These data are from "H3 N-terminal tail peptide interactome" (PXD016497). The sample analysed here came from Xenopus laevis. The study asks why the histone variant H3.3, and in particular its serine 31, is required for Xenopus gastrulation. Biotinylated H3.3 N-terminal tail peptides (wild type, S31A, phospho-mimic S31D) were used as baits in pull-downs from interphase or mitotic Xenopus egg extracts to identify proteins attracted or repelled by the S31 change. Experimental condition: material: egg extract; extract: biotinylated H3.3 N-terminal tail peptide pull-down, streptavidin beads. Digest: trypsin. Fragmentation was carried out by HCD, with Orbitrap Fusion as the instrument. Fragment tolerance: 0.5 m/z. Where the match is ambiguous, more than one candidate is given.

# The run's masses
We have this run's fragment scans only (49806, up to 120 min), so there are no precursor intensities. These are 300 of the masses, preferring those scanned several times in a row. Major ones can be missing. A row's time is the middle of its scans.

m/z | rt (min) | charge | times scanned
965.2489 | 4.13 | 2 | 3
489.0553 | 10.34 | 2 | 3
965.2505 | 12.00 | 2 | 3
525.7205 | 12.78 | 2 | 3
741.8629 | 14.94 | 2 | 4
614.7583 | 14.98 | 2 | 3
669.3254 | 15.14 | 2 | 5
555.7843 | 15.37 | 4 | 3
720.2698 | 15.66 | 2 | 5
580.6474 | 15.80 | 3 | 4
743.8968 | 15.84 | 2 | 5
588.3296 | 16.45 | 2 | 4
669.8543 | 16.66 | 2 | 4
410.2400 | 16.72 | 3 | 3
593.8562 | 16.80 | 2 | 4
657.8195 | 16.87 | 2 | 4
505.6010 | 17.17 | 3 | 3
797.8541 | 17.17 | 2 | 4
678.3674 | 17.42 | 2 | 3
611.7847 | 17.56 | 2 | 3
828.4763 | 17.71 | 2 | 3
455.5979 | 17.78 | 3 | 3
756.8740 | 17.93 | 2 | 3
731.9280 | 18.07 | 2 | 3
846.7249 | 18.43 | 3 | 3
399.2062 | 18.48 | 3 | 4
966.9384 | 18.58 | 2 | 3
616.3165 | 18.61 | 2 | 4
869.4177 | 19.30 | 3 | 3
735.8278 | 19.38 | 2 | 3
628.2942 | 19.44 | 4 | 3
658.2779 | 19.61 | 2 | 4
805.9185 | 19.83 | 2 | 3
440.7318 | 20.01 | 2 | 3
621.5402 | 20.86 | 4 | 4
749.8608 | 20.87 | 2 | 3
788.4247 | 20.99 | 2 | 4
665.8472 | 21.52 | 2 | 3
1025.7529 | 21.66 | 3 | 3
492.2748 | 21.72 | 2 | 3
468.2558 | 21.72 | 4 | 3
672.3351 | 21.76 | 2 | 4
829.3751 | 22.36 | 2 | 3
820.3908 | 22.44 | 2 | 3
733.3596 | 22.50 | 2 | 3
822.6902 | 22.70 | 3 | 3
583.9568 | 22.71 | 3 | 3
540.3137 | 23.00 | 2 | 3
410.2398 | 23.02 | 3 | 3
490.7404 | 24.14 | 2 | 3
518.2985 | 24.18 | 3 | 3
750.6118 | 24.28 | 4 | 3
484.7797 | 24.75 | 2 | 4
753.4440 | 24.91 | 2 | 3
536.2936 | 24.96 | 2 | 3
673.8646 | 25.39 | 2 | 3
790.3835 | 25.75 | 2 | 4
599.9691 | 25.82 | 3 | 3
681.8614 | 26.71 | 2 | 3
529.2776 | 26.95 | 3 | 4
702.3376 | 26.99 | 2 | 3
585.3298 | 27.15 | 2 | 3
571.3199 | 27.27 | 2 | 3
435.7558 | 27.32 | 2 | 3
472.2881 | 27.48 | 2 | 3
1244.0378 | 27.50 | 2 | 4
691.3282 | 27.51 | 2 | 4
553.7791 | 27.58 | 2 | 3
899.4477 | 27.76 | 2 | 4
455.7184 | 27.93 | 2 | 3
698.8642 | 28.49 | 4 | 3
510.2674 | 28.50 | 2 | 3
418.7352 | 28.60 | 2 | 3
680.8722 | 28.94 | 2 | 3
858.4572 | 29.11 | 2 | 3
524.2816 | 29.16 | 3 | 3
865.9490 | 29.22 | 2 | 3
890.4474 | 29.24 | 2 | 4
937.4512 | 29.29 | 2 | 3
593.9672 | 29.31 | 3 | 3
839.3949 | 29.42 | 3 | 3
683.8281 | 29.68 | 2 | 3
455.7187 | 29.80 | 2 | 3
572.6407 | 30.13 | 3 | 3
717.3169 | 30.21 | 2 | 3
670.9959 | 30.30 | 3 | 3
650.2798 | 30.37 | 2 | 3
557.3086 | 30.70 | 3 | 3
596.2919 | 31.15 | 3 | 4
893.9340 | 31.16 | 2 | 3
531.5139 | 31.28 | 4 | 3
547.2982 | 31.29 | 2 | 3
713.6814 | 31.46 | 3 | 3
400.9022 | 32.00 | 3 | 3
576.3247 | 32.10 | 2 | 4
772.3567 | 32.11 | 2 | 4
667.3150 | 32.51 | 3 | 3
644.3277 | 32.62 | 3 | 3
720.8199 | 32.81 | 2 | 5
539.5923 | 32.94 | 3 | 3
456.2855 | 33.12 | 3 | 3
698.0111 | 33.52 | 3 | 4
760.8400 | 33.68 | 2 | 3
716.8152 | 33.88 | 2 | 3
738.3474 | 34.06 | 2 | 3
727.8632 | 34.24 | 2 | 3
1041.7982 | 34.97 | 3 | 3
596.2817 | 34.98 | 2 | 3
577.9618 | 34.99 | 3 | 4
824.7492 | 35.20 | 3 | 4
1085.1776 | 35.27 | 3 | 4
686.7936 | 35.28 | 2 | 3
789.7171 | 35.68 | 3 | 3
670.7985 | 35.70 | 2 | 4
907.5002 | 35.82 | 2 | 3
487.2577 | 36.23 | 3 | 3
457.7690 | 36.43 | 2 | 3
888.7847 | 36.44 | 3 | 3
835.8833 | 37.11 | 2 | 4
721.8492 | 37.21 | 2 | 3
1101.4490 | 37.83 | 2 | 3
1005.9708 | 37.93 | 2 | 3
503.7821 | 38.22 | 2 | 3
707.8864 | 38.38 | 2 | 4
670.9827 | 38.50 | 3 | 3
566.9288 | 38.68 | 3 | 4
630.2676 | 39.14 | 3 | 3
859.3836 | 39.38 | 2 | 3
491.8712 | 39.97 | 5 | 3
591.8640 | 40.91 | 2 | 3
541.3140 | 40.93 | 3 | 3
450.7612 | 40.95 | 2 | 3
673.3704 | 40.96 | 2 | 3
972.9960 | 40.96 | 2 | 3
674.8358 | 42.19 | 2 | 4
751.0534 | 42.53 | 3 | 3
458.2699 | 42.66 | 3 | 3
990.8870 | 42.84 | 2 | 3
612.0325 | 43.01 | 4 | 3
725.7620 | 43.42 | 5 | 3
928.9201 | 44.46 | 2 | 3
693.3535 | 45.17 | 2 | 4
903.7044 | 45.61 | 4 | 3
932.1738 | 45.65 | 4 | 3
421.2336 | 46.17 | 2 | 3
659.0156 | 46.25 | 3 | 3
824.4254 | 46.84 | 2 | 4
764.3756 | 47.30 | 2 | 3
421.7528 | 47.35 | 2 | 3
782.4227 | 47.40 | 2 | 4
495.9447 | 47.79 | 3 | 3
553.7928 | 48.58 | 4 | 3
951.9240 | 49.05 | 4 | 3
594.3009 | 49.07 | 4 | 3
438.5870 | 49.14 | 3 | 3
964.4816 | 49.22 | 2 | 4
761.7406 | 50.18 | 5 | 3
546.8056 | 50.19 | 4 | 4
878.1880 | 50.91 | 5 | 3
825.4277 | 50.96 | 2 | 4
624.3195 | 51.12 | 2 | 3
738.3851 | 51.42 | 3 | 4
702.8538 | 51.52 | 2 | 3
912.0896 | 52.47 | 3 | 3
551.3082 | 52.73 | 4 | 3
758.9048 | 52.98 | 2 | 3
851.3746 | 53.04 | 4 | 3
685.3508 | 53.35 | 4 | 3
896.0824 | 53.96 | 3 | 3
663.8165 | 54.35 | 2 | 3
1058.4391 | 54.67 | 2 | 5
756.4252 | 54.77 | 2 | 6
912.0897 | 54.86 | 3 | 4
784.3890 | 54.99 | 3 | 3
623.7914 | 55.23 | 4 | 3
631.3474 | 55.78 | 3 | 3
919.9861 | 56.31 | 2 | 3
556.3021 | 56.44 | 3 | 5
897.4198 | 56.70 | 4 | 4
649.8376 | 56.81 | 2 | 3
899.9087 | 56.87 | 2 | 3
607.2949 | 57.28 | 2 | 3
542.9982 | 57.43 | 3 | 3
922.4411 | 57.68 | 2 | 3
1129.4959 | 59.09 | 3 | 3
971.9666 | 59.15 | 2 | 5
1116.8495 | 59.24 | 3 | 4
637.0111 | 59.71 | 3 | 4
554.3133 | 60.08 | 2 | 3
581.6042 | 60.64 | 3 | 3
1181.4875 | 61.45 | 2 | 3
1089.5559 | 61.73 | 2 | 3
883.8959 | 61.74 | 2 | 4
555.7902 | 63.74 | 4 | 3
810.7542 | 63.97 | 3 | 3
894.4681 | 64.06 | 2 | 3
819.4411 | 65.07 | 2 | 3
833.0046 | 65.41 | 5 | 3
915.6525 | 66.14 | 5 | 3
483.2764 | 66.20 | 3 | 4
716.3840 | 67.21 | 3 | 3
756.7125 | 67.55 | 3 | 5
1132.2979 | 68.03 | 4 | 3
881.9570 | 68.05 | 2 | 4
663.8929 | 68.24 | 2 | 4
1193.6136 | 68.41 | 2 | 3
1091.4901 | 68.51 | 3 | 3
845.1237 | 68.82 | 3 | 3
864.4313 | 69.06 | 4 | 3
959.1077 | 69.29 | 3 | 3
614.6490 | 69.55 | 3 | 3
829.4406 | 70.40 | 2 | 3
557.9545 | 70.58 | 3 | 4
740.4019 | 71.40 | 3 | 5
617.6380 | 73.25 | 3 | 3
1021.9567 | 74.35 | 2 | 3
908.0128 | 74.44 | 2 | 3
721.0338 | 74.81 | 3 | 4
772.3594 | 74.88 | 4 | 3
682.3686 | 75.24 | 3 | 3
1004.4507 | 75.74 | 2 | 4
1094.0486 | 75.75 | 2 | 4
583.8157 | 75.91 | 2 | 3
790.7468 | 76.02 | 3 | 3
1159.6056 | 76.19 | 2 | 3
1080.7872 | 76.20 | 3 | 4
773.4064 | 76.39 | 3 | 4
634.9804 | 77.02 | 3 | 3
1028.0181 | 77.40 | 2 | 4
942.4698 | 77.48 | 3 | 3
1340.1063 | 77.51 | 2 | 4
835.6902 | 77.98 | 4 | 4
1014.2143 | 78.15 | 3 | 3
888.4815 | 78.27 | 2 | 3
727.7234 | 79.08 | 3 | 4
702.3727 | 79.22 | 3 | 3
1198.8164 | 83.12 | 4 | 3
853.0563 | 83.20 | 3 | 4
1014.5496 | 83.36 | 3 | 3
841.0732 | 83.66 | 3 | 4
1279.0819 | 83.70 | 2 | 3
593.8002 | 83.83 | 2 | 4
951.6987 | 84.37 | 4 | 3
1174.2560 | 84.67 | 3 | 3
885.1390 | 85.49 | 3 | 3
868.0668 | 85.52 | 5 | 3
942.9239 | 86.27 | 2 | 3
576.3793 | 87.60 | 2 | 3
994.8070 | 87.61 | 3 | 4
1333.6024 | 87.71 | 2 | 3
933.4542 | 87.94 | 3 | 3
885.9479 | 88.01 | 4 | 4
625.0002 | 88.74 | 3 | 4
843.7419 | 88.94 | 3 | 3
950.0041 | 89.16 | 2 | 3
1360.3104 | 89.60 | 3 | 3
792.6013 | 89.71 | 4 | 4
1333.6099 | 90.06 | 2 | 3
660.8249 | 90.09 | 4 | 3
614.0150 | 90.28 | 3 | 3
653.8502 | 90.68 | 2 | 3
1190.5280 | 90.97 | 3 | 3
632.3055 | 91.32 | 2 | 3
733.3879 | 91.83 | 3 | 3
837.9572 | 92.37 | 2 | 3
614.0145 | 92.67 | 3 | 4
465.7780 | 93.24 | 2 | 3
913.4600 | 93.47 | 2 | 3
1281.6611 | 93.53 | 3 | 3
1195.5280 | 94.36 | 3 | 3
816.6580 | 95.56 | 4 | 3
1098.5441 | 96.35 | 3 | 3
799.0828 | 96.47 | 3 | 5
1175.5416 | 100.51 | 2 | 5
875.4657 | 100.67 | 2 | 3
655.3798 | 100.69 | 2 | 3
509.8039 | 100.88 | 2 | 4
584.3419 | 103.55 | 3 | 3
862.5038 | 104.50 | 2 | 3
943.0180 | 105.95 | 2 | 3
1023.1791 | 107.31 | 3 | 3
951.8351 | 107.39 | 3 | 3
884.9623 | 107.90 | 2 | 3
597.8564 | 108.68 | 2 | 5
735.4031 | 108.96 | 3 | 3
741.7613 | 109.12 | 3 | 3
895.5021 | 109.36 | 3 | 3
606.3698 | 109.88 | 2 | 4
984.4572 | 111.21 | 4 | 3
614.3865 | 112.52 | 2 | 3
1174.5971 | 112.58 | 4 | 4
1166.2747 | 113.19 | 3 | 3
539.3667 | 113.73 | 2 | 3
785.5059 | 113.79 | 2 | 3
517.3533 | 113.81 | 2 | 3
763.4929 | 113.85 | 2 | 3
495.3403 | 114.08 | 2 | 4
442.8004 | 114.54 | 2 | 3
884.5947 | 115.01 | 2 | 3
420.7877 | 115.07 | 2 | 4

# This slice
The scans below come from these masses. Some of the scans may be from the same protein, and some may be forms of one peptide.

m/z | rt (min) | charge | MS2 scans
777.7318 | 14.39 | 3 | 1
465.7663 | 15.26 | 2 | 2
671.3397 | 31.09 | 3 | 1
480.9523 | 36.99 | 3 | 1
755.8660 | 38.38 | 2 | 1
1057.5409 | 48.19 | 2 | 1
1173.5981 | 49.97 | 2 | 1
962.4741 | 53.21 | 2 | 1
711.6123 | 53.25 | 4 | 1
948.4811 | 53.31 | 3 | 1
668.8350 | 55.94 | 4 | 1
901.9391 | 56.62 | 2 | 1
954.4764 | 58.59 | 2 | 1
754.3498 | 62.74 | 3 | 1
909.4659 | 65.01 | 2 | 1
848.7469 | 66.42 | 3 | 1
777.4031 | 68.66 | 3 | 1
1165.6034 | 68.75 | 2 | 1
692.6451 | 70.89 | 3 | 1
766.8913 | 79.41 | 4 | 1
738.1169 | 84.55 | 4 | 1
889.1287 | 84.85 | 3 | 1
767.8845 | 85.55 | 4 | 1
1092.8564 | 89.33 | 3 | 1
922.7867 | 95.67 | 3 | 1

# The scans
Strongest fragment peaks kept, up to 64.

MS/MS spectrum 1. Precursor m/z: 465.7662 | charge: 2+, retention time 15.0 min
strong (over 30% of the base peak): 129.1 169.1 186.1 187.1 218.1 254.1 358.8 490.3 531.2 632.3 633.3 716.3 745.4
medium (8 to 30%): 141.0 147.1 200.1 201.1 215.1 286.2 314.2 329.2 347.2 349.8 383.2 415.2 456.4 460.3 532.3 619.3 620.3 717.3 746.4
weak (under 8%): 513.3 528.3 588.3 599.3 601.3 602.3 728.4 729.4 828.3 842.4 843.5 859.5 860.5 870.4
Call: ANITALEAK [99%]
From: Myosin-9 (myh9.L, O93522)
Fragment annotation: 129.1 = y1-H2O, 147.1 = y1, 169.1 = b2-NH3, 186.1 = b2, 200.1 = y2-H2O, 218.1 = y2, 329.2 = y3-H2O, 347.2 = y3, 383.2 = b4-NH3, 460.3 = y4, 513.3 = y5-H2O, 531.2 = y5, 532.3 = y5 M+1, 632.3 = y6, 633.3 = y6 M+1, 728.4 = y7-NH3, 745.4 = y7, 842.4 = y8-NH3, 843.5 = y8-NH3 M+1, 859.5 = y8, 860.5 = y8 M+1

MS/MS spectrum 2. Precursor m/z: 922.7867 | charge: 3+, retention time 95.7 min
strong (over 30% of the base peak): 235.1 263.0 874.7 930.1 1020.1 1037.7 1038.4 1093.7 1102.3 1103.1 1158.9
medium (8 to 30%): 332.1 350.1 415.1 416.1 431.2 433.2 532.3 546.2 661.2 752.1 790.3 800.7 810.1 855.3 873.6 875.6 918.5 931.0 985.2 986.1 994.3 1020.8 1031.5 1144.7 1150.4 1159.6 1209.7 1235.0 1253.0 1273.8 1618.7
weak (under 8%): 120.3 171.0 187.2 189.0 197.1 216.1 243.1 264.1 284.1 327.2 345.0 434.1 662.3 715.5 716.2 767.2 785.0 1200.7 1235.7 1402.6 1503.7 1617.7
Call: DFSTIESQLQDTQELLQEETRQK [99%]
From: a variant or close relative of Myosin-9 (myh9.L, O93522)
Fragment annotation: 120.3 = imm. F, 216.1 = y3 2+, 235.1 = a2, 263.0 = b2, 332.1 = b3-H2O, 350.1 = b3, 431.2 = y3, 433.2 = b4-H2O, 434.1 = b4-H2O M+1, 532.3 = y4, 546.2 = b5-H2O, 661.2 = y5, 752.1 = y12 2+, 790.3 = y6, 873.6 = y14 2+, 918.5 = y7, 930.1 = y15 2+, 985.2 = y16-H2O 2+, 994.3 = y16 2+, 1031.5 = y8, 1037.7 = y17 2+, 1102.3 = y18 2+, 1144.7 = y9, 1158.9 = y19 2+, 1159.6 = b20-H2O 2+, 1253.0 = y21 2+, 1273.8 = y10, 1617.7 = y13

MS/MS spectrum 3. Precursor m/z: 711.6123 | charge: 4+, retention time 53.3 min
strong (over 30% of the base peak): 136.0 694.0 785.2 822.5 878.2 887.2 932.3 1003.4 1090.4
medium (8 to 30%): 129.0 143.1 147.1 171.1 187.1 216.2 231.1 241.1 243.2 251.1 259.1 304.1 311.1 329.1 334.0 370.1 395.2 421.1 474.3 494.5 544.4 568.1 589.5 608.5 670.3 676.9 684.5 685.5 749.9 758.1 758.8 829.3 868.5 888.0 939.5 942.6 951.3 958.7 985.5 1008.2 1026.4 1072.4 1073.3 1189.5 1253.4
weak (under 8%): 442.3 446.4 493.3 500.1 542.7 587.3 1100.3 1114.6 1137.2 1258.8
Call: ISQLEEELEEEQGNTELVNDRLKK [99%]
From: a variant or close relative of Myosin-9 (myh9.L, O93522)
Fragment annotation: 129.0 = y1-H2O, 147.1 = y1, 311.1 = b3-H2O, 329.1 = b3, 442.3 = b4, 493.3 = y8 2+, 542.7 = y14-H2O 3+, 544.4 = y4, 608.5 = y10 2+, 694.0 = y12 2+, 758.1 = y13 2+ or b13 2+, 822.5 = y14 2+, 829.3 = b7, 878.2 = y15-H2O 2+, 887.2 = y15 2+, 942.6 = b8 or y16-H2O 2+, 951.3 = y16 2+, 985.5 = y8, 1008.2 = y17 2+, 1072.4 = y18 2+, 1114.6 = y9, 1137.2 = y19 2+

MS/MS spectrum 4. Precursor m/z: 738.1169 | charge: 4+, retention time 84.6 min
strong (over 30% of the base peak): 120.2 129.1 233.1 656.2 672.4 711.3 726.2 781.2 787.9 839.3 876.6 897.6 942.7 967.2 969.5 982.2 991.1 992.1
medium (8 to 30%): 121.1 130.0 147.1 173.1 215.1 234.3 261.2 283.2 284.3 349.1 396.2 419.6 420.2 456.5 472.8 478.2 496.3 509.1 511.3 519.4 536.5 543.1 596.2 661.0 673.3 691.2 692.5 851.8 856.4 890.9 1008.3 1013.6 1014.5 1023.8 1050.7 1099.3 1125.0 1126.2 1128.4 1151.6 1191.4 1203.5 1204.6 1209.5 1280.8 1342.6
Call: FLSNGHVTIPGQLDKDLFQETMEAMK [99%]
From: Myosin-9 (myh9.L, O93522)
Fragment annotation: 120.2 = imm. F, 129.1 = y1-H2O, 147.1 = y1, 233.1 = a2, 261.2 = b2, 349.1 = y3, 478.2 = y4, 656.2 = b6, 661.0 = y17 3+, 781.2 = b21 3+, 839.3 = y7, 856.4 = b8, 942.7 = y16 2+, 967.2 = y8, 969.5 = b9, 991.1 = y17 2+, 1209.5 = y10-H2O, 1342.6 = y11

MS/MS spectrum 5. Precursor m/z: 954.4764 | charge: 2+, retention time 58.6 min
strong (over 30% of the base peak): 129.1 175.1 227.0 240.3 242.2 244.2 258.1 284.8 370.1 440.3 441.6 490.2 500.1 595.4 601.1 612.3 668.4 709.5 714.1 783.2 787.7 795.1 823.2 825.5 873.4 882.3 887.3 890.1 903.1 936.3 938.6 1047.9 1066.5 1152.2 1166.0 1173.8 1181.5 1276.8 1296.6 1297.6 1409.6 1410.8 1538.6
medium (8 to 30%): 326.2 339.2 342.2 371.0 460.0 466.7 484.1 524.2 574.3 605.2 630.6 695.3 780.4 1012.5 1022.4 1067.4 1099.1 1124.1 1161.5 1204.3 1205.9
Call: LQQELDDIAVDLDHQR [99%]
From: a variant or close relative of Myosin-9 (myh9.L, O93522)
Fragment annotation: 175.1 = y1, 242.2 = b2, 342.2 = a3, 370.1 = b3, 440.3 = y3, 612.3 = b5, 668.4 = y5, 783.2 = y6, 882.3 = y7, 1066.5 = y9, 1067.4 = y9 M+1, 1181.5 = y10, 1296.6 = y11, 1297.6 = y11 M+1, 1409.6 = y12, 1410.8 = y12 M+1, 1538.6 = y13

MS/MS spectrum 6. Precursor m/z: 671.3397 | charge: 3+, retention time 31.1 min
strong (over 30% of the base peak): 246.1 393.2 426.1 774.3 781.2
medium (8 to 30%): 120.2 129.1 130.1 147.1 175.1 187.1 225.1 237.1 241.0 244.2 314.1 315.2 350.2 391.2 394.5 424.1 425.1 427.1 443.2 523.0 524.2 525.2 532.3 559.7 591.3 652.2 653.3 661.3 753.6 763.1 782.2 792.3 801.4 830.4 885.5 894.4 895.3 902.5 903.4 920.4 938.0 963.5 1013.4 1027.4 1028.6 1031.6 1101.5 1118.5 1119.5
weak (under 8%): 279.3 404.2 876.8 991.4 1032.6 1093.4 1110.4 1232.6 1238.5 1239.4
Call: HSQAVEELSEQLEQTKR [99%]
From: Myosin-9 (myh9.L, O93522)
Fragment annotation: 175.1 = y1, 225.1 = b2, 391.2 = b7 2+, 404.2 = y3, 424.1 = b4, 532.3 = y4, 559.7 = y9 2+, 652.2 = b6, 661.3 = y5, 774.3 = y6, 781.2 = b7, 782.2 = b7 M+1, 830.4 = y14 2+, 885.5 = y7-NH3 or y15-H2O 2+, 894.4 = b8 or y15 2+, 902.5 = y7, 938.0 = y16 2+, 1013.4 = y8-H2O, 1031.6 = y8, 1032.6 = y8 M+1, 1093.4 = b10-NH3, 1101.5 = y9-NH3, 1110.4 = b10, 1118.5 = y9, 1119.5 = y9 M+1, 1238.5 = b11, 1239.4 = b11 M+1

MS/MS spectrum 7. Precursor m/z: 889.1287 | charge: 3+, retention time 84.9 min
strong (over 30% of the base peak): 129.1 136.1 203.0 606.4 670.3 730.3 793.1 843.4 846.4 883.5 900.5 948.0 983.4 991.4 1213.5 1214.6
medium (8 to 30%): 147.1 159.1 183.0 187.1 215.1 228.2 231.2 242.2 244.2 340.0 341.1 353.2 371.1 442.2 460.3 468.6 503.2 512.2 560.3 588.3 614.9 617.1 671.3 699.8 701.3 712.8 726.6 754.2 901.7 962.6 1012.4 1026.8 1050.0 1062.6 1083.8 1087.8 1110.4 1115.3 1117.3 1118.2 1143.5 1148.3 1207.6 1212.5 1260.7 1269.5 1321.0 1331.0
Call: KLEGDSTDLHDQIAELQAQIAELK [90%]
From: Myosin-9 (myh9.L, O93522)
Fragment annotation: 129.1 = y1-H2O, 147.1 = y1, 242.2 = b2, 353.2 = b3-H2O, 371.1 = b3, 442.2 = y4-H2O, 460.3 = y4, 606.4 = b11 2+, 670.3 = b12 2+, 701.3 = y6, 846.4 = b8, 900.5 = y8, 983.4 = b18 2+, 1148.3 = y21 2+, 1212.5 = y22 2+, 1213.5 = y11, 1214.6 = y11 M+1, 1269.5 = y23 2+

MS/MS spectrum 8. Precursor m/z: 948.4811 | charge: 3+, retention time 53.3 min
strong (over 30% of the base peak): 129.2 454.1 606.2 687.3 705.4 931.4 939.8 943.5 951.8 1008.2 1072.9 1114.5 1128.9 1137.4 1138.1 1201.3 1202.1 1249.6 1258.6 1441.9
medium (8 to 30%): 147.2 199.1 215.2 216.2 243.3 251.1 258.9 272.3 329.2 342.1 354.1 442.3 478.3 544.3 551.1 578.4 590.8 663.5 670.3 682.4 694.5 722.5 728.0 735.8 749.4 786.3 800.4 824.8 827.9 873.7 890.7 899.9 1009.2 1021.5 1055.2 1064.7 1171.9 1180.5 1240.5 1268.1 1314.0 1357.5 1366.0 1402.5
Same neutral mass as scan 3, in a different charge state and at about the same time. Recurring here: scan 3's b4, y1, y4, y9, y16 2+, y17 2+, y18 2+ and y19 2+.
Call: ISQLEEELEEEQGNTELVNDRLKK [90%]
From: a variant or close relative of Myosin-9 (myh9.L, O93522)
Fragment annotation: 129.2 = y1-H2O, 147.2 = y1, 329.2 = b3, 442.3 = b4, 544.3 = y4, 682.4 = b6-H2O, 899.9 = b23 3+, 951.8 = y16 2+, 1008.2 = y17 2+, 1072.9 = y18 2+, 1114.5 = y9, 1137.4 = y19 2+, 1258.6 = y21 2+, 1366.0 = y23 2+

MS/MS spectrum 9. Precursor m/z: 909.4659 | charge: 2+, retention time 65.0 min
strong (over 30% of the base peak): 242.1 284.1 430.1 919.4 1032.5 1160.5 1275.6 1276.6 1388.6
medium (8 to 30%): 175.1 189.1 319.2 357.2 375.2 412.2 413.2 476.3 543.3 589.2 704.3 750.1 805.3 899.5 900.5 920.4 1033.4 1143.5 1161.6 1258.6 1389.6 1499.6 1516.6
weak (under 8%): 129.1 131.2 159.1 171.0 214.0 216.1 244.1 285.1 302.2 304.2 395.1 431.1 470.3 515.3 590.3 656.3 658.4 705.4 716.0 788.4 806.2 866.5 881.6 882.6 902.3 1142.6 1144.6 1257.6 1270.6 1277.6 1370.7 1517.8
Call: STLQIDQLNTDLTAER [99%]
From: Myosin-9 (myh9.L, O93522)
Fragment annotation: 171.0 = b2-H2O, 175.1 = y1, 189.1 = b2, 284.1 = b3-H2O, 302.2 = b3, 304.2 = y2, 357.2 = y3-H2O, 375.2 = y3, 412.2 = b4-H2O, 430.1 = b4, 431.1 = b4 M+1, 476.3 = y4, 515.3 = a5, 543.3 = b5, 589.2 = y5, 590.3 = y5 M+1, 658.4 = b6, 704.3 = y6, 705.4 = y6 M+1, 750.1 = y13-H2O 2+, 788.4 = y7-NH3, 805.3 = y7, 806.2 = y7 M+1, 881.6 = b8-H2O, 899.5 = b8, 900.5 = prec-H2O 2+, 902.3 = y8-NH3, 919.4 = y8, 920.4 = y8 M+1, 1032.5 = y9, 1033.4 = y9 M+1, 1142.6 = y10-H2O, 1143.5 = y10-NH3, 1144.6 = y10-NH3 M+1, 1160.5 = y10, 1161.6 = y10 M+1, 1257.6 = y11-H2O, 1258.6 = y11-NH3, 1275.6 = y11, 1276.6 = y11 M+1, 1370.7 = y12-H2O, 1388.6 = y12, 1389.6 = y12 M+1, 1499.6 = y13-NH3, 1516.6 = y13, 1517.8 = y13 M+1

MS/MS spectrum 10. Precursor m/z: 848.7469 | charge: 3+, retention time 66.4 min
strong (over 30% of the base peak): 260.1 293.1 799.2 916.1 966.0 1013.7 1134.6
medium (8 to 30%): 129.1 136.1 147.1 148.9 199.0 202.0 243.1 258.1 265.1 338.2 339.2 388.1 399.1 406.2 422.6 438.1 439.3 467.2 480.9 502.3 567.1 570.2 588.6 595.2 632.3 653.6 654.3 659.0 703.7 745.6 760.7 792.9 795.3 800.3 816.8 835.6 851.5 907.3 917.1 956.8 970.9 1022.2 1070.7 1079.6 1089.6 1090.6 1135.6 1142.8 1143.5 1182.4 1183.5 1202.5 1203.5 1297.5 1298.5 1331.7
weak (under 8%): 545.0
Call: MQQNIVELEEQLEEEEAARQK [99%]
From: Myosin-9 (myh9.L, O93522)
Fragment annotation: 147.1 = y1, 243.1 = b2-NH3, 258.1 = y2-NH3, 260.1 = b2, 388.1 = b3, 480.9 = y8 2+, 502.3 = y4 or b4, 545.0 = y9 2+, 792.9 = b13 2+, 795.3 = y13 2+, 851.5 = y14 2+, 916.1 = y15 2+, 1022.2 = y17 2+ or b17 2+, 1089.6 = y9, 1090.6 = y9 M+1, 1143.5 = y19 2+, 1202.5 = y10

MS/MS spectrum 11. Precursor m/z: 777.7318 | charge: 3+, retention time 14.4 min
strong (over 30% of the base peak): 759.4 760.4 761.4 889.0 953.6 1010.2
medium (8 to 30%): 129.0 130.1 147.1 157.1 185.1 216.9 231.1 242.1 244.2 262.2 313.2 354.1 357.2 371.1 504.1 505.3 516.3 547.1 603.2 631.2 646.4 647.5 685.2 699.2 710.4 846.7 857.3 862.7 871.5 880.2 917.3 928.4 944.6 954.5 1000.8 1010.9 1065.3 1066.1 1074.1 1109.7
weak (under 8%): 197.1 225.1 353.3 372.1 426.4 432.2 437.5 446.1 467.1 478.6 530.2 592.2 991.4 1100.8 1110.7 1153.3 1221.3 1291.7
Call: IAQLEEQLDTETKERQNASK [90%]
From: Myosin-9 (myh9.L, O93522)
Fragment annotation: 129.0 = y1-H2O, 147.1 = y1, 157.1 = a2 or b3 2+, 185.1 = b2, 313.2 = b3, 426.4 = b4, 530.2 = y5-NH3, 547.1 = y5, 646.4 = y11 2+, 760.4 = y13 2+, 880.2 = y15-H2O 2+, 889.0 = y15 2+, 944.6 = y16-H2O 2+, 953.6 = y16 2+, 1010.2 = y17 2+, 1074.1 = y18 2+, 1109.7 = y19 2+, 1291.7 = y11

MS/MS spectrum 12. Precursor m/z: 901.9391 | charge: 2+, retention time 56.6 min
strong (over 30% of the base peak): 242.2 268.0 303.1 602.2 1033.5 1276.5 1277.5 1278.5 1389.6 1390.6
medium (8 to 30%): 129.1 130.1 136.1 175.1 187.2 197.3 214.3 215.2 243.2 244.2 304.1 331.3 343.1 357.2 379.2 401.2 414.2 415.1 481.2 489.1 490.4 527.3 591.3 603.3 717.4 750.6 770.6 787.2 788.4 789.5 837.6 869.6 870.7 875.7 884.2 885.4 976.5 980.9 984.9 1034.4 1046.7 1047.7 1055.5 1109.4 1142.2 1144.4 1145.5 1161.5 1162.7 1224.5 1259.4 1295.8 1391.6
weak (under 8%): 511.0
Call: ATLQIDQMNADLNAER [99%]
From: a variant or close relative of Myosin-9 (myh9.L, O93522)
Fragment annotation: 175.1 = y1, 268.0 = b3-H2O, 357.2 = y3-H2O, 414.2 = b4, 489.1 = y4, 527.3 = b5, 602.2 = y5, 603.3 = y5 M+1, 717.4 = y6, 788.4 = y7, 1033.5 = y9, 1034.4 = y9 M+1, 1144.4 = y10-NH3, 1161.5 = y10, 1259.4 = y11-NH3, 1276.5 = y11, 1277.5 = y11 M+1, 1389.6 = y12

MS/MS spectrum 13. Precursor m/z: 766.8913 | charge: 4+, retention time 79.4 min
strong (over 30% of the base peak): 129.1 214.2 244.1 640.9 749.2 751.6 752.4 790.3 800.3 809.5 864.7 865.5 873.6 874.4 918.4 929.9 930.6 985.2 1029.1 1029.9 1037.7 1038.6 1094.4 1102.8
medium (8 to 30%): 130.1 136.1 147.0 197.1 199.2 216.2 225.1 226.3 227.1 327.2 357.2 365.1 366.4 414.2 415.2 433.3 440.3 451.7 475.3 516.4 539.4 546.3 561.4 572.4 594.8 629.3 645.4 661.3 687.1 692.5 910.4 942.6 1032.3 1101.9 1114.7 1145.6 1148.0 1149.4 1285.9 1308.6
Compared with scan 2, the neutral mass is about 298.20 Da heavier. The peaks in common include scan 2's y3 2+, y5, y6, y7, y14 2+, y15 2+, y17 2+ and y18 2+. Shifted by that mass: scan 2's b2 to 561.4 (b5 here).
Call: LGKDFSTIESQLQDTQELLQEETRQK [99%]
From: a variant or close relative of Myosin-9 (myh9.L, O93522)
Fragment annotation: 129.1 = y1-H2O, 147.0 = y1, 216.2 = y3 2+, 414.2 = b4, 516.4 = y8 2+, 561.4 = b5, 661.3 = y5, 749.2 = b7, 790.3 = y6, 809.5 = y13 2+, 873.6 = y14 2+, 918.4 = y7, 929.9 = y15 2+, 1037.7 = y17 2+, 1101.9 = y18 2+, 1308.6 = b23-H2O 2+

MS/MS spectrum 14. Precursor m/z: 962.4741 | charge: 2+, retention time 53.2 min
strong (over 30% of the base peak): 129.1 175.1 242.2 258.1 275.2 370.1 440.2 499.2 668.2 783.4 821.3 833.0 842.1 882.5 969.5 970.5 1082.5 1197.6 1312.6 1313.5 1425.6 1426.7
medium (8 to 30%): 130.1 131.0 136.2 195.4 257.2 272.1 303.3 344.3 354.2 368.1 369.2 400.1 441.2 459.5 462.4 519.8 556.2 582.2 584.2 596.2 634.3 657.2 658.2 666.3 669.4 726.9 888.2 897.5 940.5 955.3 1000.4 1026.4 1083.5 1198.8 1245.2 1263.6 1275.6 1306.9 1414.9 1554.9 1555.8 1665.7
Call: LQQELDDISVDLDHQR [99%]
From: Myosin-9 (myh9.L, O93522)
Fragment annotation: 175.1 = y1, 242.2 = b2, 303.3 = y2, 370.1 = b3, 440.2 = y3, 441.2 = y3 M+1, 499.2 = b4, 584.2 = a5, 668.2 = y5, 669.4 = y5 M+1, 783.4 = y6, 842.1 = y14 2+ or b7, 882.5 = y7, 955.3 = b8, 969.5 = y8, 970.5 = y8 M+1, 1082.5 = y9, 1083.5 = y9 M+1, 1197.6 = y10, 1198.8 = y10 M+1, 1312.6 = y11, 1313.5 = y11 M+1, 1425.6 = y12, 1426.7 = y12 M+1, 1554.9 = y13, 1555.8 = y13 M+1, 1665.7 = y14-NH3

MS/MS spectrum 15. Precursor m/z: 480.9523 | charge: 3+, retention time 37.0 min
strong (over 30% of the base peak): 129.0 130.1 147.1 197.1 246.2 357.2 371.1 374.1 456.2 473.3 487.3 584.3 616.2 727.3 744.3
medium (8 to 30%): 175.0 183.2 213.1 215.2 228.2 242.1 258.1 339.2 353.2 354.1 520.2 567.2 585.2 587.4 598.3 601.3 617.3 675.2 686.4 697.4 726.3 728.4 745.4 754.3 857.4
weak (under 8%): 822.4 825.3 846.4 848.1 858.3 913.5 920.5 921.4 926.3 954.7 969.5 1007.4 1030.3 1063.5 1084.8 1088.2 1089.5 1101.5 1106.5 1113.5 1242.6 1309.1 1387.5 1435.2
Call: KVEVQLQELQVK [99%]
From: a variant or close relative of Myosin-9 (myh9.L, O93522)
Fragment annotation: 129.0 = y1-H2O, 147.1 = y1, 228.2 = b2, 246.2 = y2, 339.2 = b3-H2O, 357.2 = b3, 374.1 = y3, 456.2 = b4, 487.3 = y4, 567.2 = b5-NH3, 584.3 = b5, 585.2 = b5 M+1, 598.3 = b10 2+ or y5-H2O, 616.2 = y5, 617.3 = y5 M+1, 697.4 = b6, 744.3 = y6, 745.4 = y6 M+1, 825.3 = b7, 857.4 = y7, 858.3 = y7 M+1

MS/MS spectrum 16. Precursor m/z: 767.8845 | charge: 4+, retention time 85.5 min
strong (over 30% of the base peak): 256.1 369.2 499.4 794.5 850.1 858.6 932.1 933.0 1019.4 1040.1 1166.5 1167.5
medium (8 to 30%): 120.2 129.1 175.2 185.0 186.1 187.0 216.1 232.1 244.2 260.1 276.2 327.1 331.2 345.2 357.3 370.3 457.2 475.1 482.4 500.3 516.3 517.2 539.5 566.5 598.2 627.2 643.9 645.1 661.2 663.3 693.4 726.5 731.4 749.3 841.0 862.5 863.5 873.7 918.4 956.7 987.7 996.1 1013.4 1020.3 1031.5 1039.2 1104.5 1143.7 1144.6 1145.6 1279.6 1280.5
Call: LGKDFSTLESQFQDAQELLQEETRQK [90%]
From: Myosin-9 (myh9.L, O93522)
Fragment annotation: 120.2 = imm. F, 216.1 = y3 2+, 331.2 = y5 2+, 516.3 = y8 2+, 661.2 = y5, 731.4 = b7-H2O, 749.3 = b7, 794.5 = y13 2+, 858.6 = y14 2+, 862.5 = b8, 918.4 = y7, 932.1 = y15 2+, 996.1 = y16 2+, 1019.4 = b18 2+, 1031.5 = y8, 1144.6 = y9, 1145.6 = y9 M+1

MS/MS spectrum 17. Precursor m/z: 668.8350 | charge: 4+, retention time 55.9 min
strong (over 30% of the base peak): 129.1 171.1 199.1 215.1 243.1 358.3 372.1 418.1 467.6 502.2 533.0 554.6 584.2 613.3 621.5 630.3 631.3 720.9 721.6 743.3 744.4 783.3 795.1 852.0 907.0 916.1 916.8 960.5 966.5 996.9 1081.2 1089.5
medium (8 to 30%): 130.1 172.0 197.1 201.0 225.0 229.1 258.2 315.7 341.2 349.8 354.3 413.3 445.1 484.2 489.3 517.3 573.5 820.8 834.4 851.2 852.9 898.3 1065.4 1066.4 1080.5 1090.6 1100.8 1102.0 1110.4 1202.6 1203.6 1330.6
Compared with scan 10, the neutral mass is about 128.09 Da heavier. Shared peaks include that scan's y9, y10, y13 2+, y14 2+ and y15 2+.
Call: KMQQNIVELEEQLEEEEAARQK [99%]
From: Myosin-9 (myh9.L, O93522)
Fragment annotation: 129.1 = y1-H2O, 258.2 = y2-NH3, 315.7 = b5 2+, 372.1 = b6 2+, 484.2 = y4-H2O, 502.2 = y4, 573.5 = y5, 630.3 = b5, 743.3 = b6, 795.1 = y13 2+, 851.2 = y14 2+, 916.1 = y15 2+, 960.5 = y8, 1066.4 = b9-H2O, 1089.5 = y9, 1090.6 = y9 M+1, 1202.6 = y10, 1203.6 = y10 M+1, 1330.6 = y11

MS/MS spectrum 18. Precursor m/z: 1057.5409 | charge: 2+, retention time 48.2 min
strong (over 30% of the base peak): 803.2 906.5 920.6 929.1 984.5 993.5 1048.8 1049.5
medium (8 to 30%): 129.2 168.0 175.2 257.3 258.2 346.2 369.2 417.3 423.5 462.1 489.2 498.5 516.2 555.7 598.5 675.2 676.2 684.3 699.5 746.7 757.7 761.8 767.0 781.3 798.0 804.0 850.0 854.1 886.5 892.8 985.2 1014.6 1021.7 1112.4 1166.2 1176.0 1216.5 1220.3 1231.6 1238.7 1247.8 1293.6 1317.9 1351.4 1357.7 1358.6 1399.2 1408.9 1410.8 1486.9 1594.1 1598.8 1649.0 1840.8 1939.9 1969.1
Call: KEEELQAALARAEEEAAQK [99%]
From: Myosin-9 (myh9.L, O93522)
Fragment annotation: 129.2 = y1-H2O, 257.3 = y2-H2O, 346.2 = y3, 369.2 = b3-H2O, 417.3 = y4, 516.2 = b4, 675.2 = y6, 920.6 = b17 2+, 929.1 = y17 2+, 984.5 = b18 2+ or y18-H2O 2+, 993.5 = y18 2+, 1014.6 = y9-NH3, 1048.8 = prec-H2O 2+, 1293.6 = b12-NH3, 1357.7 = y13, 1358.6 = y13 M+1, 1598.8 = y15, 1969.1 = y18-NH3

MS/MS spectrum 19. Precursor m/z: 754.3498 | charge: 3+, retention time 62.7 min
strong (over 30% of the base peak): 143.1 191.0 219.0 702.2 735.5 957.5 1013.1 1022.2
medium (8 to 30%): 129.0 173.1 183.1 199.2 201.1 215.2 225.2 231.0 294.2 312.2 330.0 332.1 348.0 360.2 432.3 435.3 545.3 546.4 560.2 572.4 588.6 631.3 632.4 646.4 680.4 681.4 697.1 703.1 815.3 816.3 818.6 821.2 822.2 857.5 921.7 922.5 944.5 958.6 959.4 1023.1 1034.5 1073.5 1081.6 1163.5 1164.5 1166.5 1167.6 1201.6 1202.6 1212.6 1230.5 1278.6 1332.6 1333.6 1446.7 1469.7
Call: SMEAEMIHMQEELAAAERGK [99%]
From: Myosin-9 (myh9.L, O93522)
Fragment annotation: 129.0 = y1-H2O, 191.0 = a2, 219.0 = b2, 330.0 = b3-H2O, 348.0 = b3, 360.2 = y3, 560.2 = y5, 631.3 = y6, 632.4 = y6 M+1, 702.2 = y7, 703.1 = y7 M+1, 735.5 = y13 2+, 815.3 = y8, 857.5 = y15 2+, 944.5 = y9, 957.5 = y17 2+, 1013.1 = y18-H2O 2+, 1022.2 = y18 2+, 1073.5 = y10, 1201.6 = y11, 1202.6 = y11 M+1, 1332.6 = y12, 1333.6 = y12 M+1, 1469.7 = y13

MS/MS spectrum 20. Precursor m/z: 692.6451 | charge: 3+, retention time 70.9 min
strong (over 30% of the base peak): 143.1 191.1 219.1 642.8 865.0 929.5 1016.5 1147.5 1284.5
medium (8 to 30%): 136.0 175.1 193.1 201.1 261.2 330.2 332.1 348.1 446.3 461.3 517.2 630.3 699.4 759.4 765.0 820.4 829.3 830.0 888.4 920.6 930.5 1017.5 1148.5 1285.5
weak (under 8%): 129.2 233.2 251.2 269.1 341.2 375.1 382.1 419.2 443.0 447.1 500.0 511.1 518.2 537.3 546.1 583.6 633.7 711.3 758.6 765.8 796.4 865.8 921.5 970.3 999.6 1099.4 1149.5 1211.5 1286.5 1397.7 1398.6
Compared with scan 19, the neutral mass is about 185.11 Da lighter. Recurring here: scan 19's b2 and b3. Moved by the same mass: that scan's y3 to 175.1 (y1 here), y5 to 375.1 (y3 here), y6 to 446.3 (y4 here), y7 to 517.2 (y5 here), y8 to 630.3 (y6 here).
Call: SMEAEMIHMQEELAAAER [99%]
From: Myosin-9 (myh9.L, O93522)
Fragment annotation: 175.1 = y1, 191.1 = a2, 219.1 = b2, 330.2 = b3-H2O, 348.1 = b3, 375.1 = y3, 419.2 = b4, 446.3 = y4, 447.1 = y4 M+1, 517.2 = y5, 518.2 = y5 M+1, 630.3 = y6, 633.7 = y11-H2O 2+, 642.8 = y11 2+, 699.4 = y12 2+, 759.4 = y7, 765.0 = y13 2+, 820.4 = y14-H2O 2+, 829.3 = y14 2+, 865.0 = y15 2+, 888.4 = y8, 920.6 = y16-H2O 2+, 929.5 = y16 2+, 1016.5 = y9, 1017.5 = y9 M+1, 1147.5 = y10, 1148.5 = y10 M+1, 1284.5 = y11, 1285.5 = y11 M+1, 1397.7 = y12, 1398.6 = y12 M+1

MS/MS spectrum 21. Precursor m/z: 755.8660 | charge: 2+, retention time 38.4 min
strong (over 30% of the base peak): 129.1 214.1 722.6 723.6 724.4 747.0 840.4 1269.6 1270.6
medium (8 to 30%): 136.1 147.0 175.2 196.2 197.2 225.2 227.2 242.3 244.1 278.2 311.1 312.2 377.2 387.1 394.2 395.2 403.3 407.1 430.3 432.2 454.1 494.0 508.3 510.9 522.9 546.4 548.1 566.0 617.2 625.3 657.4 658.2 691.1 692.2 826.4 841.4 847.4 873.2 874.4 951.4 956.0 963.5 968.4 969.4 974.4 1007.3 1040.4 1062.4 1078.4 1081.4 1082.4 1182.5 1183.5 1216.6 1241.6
Call: QISTLQSQMTDMK [99%]
From: Myosin-9 (myh9.L, O93522)
Fragment annotation: 129.1 = y1-H2O, 147.0 = y1, 214.1 = a2, 225.2 = b2-NH3, 242.3 = b2, 278.2 = y2, 311.1 = b3-H2O, 377.2 = y6 2+, 430.3 = b4, 494.0 = y4, 625.3 = y5, 747.0 = prec-H2O 2+, 840.4 = y7, 841.4 = y7 M+1, 951.4 = y8-NH3, 968.4 = y8, 969.4 = y8 M+1, 1081.4 = y9, 1182.5 = y10, 1183.5 = y10 M+1, 1216.6 = b11-NH3, 1269.6 = y11, 1270.6 = y11 M+1

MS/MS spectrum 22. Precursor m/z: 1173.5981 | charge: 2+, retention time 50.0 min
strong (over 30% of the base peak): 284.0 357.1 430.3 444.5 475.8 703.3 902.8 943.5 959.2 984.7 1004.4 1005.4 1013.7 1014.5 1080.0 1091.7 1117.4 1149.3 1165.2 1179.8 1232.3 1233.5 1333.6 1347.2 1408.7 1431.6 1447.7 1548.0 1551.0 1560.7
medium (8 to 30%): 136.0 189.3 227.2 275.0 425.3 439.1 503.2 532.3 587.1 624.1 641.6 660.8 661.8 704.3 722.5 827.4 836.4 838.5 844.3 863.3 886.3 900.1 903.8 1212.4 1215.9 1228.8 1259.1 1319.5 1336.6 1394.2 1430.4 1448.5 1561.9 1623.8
Relative to scan 9, the neutral mass is about 528.26 Da heavier. The peaks in common include scan 9's b2 and b4. Shifted by that mass: scan 9's y1 to 703.3 (y6 here), y4 to 1004.4 (y9 here), y5 to 1117.4 (y10 here), y6 to 1232.3 (y11 here), y7 to 1333.6 (y12 here).
Call: STLQIDQLNTDLTAERSNAQK [99%]
From: Myosin-9 (myh9.L, O93522)
Fragment annotation: 189.3 = b2, 275.0 = y2, 284.0 = b3-H2O, 430.3 = b4, 703.3 = y6, 886.3 = y8-NH3, 902.8 = y16 2+, 959.2 = y17 2+, 1004.4 = y9, 1005.4 = y9 M+1, 1080.0 = y19 2+, 1117.4 = y10, 1212.4 = b11-NH3, 1232.3 = y11, 1333.6 = y12, 1447.7 = y13, 1448.5 = y13 M+1, 1560.7 = y14

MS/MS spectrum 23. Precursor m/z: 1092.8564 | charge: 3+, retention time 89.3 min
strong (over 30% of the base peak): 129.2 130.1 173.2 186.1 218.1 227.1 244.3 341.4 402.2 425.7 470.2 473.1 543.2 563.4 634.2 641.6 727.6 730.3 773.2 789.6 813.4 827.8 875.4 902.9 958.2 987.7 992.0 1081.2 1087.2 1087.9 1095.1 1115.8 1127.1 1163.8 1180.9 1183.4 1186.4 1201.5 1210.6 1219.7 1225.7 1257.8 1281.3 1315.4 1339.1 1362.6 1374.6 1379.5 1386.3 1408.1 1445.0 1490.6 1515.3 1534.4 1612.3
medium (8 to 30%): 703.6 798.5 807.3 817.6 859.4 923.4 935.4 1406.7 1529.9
Call: RALEQQ[Deamidated]AEEMKTQLEELEDELQATEDAK [40%]; or RALEQ[Deamidated]QAEEMKTQLEELEDELQATEDAK [35%]; or RALEQQAEEMKTQLEELEDELQATEDAK via the M+1 peak [15%]
From: Myosin-9 (myh9.L, O93522)
Fragment annotation (best match): 129.2 = a1 or y1-H2O, 218.1 = y2, 341.4 = b3, 470.2 = b4, 563.4 = y5, 634.2 = y6, 773.2 = b13 2+, 798.5 = b7, 875.4 = y8, 1087.2 = prec-H2O 3+, 1201.5 = b20 2+, 1408.1 = b24 2+, 1490.6 = y13, 1529.9 = b26 2+

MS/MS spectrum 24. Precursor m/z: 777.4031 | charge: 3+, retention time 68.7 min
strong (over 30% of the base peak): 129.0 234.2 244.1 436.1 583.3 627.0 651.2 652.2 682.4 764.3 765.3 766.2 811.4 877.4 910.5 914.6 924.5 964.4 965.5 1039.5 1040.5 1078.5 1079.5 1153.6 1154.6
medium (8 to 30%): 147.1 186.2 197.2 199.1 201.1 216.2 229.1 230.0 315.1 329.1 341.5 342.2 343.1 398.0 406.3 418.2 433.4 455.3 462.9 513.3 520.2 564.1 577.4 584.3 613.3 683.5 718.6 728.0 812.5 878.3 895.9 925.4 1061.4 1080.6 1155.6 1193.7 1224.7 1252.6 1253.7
Call: ANRLQVELDNVNSLLSQSDSK [99%]
From: Myosin-9 (myh9.L, O93522)
Fragment annotation: 129.0 = y1-H2O, 147.1 = y1, 234.2 = y2, 342.2 = b3, 406.3 = b7 2+, 436.1 = y4, 455.3 = b4, 462.9 = b8 2+, 520.2 = b9 2+, 564.1 = y5, 577.4 = b10 2+, 583.3 = b5, 584.3 = b5 M+1, 627.0 = b11 2+, 651.2 = y6, 652.2 = y6 M+1, 682.4 = b6, 683.5 = b6 M+1, 764.3 = y7, 765.3 = y7 M+1, 811.4 = b7, 812.5 = b7 M+1, 877.4 = y8, 878.3 = y8 M+1, 924.5 = b8, 925.4 = b8 M+1, 964.4 = y9, 1039.5 = b9, 1061.4 = y10-NH3, 1078.5 = y10, 1153.6 = b10, 1154.6 = b10 M+1, 1252.6 = b11

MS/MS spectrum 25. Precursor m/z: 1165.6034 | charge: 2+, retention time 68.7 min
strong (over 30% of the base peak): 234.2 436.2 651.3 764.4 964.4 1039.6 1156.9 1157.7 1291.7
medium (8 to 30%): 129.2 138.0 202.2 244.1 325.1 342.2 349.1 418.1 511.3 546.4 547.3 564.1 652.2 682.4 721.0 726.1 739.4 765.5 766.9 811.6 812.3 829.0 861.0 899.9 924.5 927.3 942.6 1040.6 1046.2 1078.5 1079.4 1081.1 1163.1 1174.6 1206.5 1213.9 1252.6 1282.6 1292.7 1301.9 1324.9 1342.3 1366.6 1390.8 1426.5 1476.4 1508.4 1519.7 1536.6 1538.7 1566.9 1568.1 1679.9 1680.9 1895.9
Same neutral mass as scan 24, in a different charge state and at about the same time. Recurring here: that scan's b11, y2, y4, y5, y6, y7, y9 and y10.
Call: ANRLQVELDNVNSLLSQSDSK [99%]
From: Myosin-9 (myh9.L, O93522)
Fragment annotation: 129.2 = y1-H2O, 234.2 = y2, 325.1 = b3-NH3, 342.2 = b3, 349.1 = y3, 436.2 = y4, 547.3 = y5-NH3, 564.1 = y5, 651.3 = y6, 652.2 = y6 M+1, 682.4 = b6, 764.4 = y7, 765.5 = y7 M+1, 811.6 = b7, 924.5 = b8, 964.4 = y9, 1039.6 = b9, 1040.6 = b9 M+1, 1078.5 = y10, 1079.4 = y10 M+1, 1156.9 = prec-H2O 2+, 1252.6 = b11, 1291.7 = y12, 1292.7 = y12 M+1, 1366.6 = b12, 1519.7 = y14, 1566.9 = b14, 1679.9 = b15, 1680.9 = b15 M+1

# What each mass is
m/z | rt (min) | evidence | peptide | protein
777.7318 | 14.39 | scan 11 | IAQLEEQLDTETKERQNASK | myh9.L
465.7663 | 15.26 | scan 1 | ANITALEAK | myh9.L
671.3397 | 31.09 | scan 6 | HSQAVEELSEQLEQTKR | myh9.L
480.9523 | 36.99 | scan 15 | KVEVQLQELQVK | a variant or close relative of myh9.L
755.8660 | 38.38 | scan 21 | QISTLQSQMTDMK | myh9.L
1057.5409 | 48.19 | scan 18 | KEEELQAALARAEEEAAQK | myh9.L
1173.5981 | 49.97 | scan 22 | STLQIDQLNTDLTAERSNAQK | myh9.L
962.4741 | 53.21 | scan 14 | LQQELDDISVDLDHQR | myh9.L
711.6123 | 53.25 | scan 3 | ISQLEEELEEEQGNTELVNDRLKK | a variant or close relative of myh9.L
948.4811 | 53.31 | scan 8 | ISQLEEELEEEQGNTELVNDRLKK | a variant or close relative of myh9.L
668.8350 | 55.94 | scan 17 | KMQQNIVELEEQLEEEEAARQK | myh9.L
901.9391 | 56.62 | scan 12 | ATLQIDQMNADLNAER | a variant or close relative of myh9.L
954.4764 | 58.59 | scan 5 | LQQELDDIAVDLDHQR | a variant or close relative of myh9.L
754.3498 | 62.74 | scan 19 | SMEAEMIHMQEELAAAERGK | myh9.L
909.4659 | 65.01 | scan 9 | STLQIDQLNTDLTAER | myh9.L
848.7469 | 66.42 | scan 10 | MQQNIVELEEQLEEEEAARQK | myh9.L
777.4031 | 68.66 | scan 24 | ANRLQVELDNVNSLLSQSDSK | myh9.L
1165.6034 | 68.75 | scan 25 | ANRLQVELDNVNSLLSQSDSK | myh9.L
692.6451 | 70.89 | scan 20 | SMEAEMIHMQEELAAAER | myh9.L
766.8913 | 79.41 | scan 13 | LGKDFSTIESQLQDTQELLQEETRQK | a variant or close relative of myh9.L
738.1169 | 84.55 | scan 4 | FLSNGHVTIPGQLDKDLFQETMEAMK | myh9.L
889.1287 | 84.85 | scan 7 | KLEGDSTDLHDQIAELQAQIAELK | myh9.L
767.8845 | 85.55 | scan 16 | LGKDFSTLESQFQDAQELLQEETRQK | myh9.L
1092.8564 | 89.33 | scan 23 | RALEQQ[Deamidated]AEEMKTQLEELEDELQATEDAK (modification uncertain) | myh9.L
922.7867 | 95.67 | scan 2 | DFSTIESQLQDTQELLQEETRQK | a variant or close relative of myh9.L

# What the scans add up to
- Scans 1, 2, 3, 4, 5, 6, 7, 8, 9, 10, 11, 12, 13, 14, 15, 16, 17, 18, 19, 20, 21, 22, 23, 24 and 25: 23 peptides of Myosin-9 (myh9.L, O93522) or of its close relatives.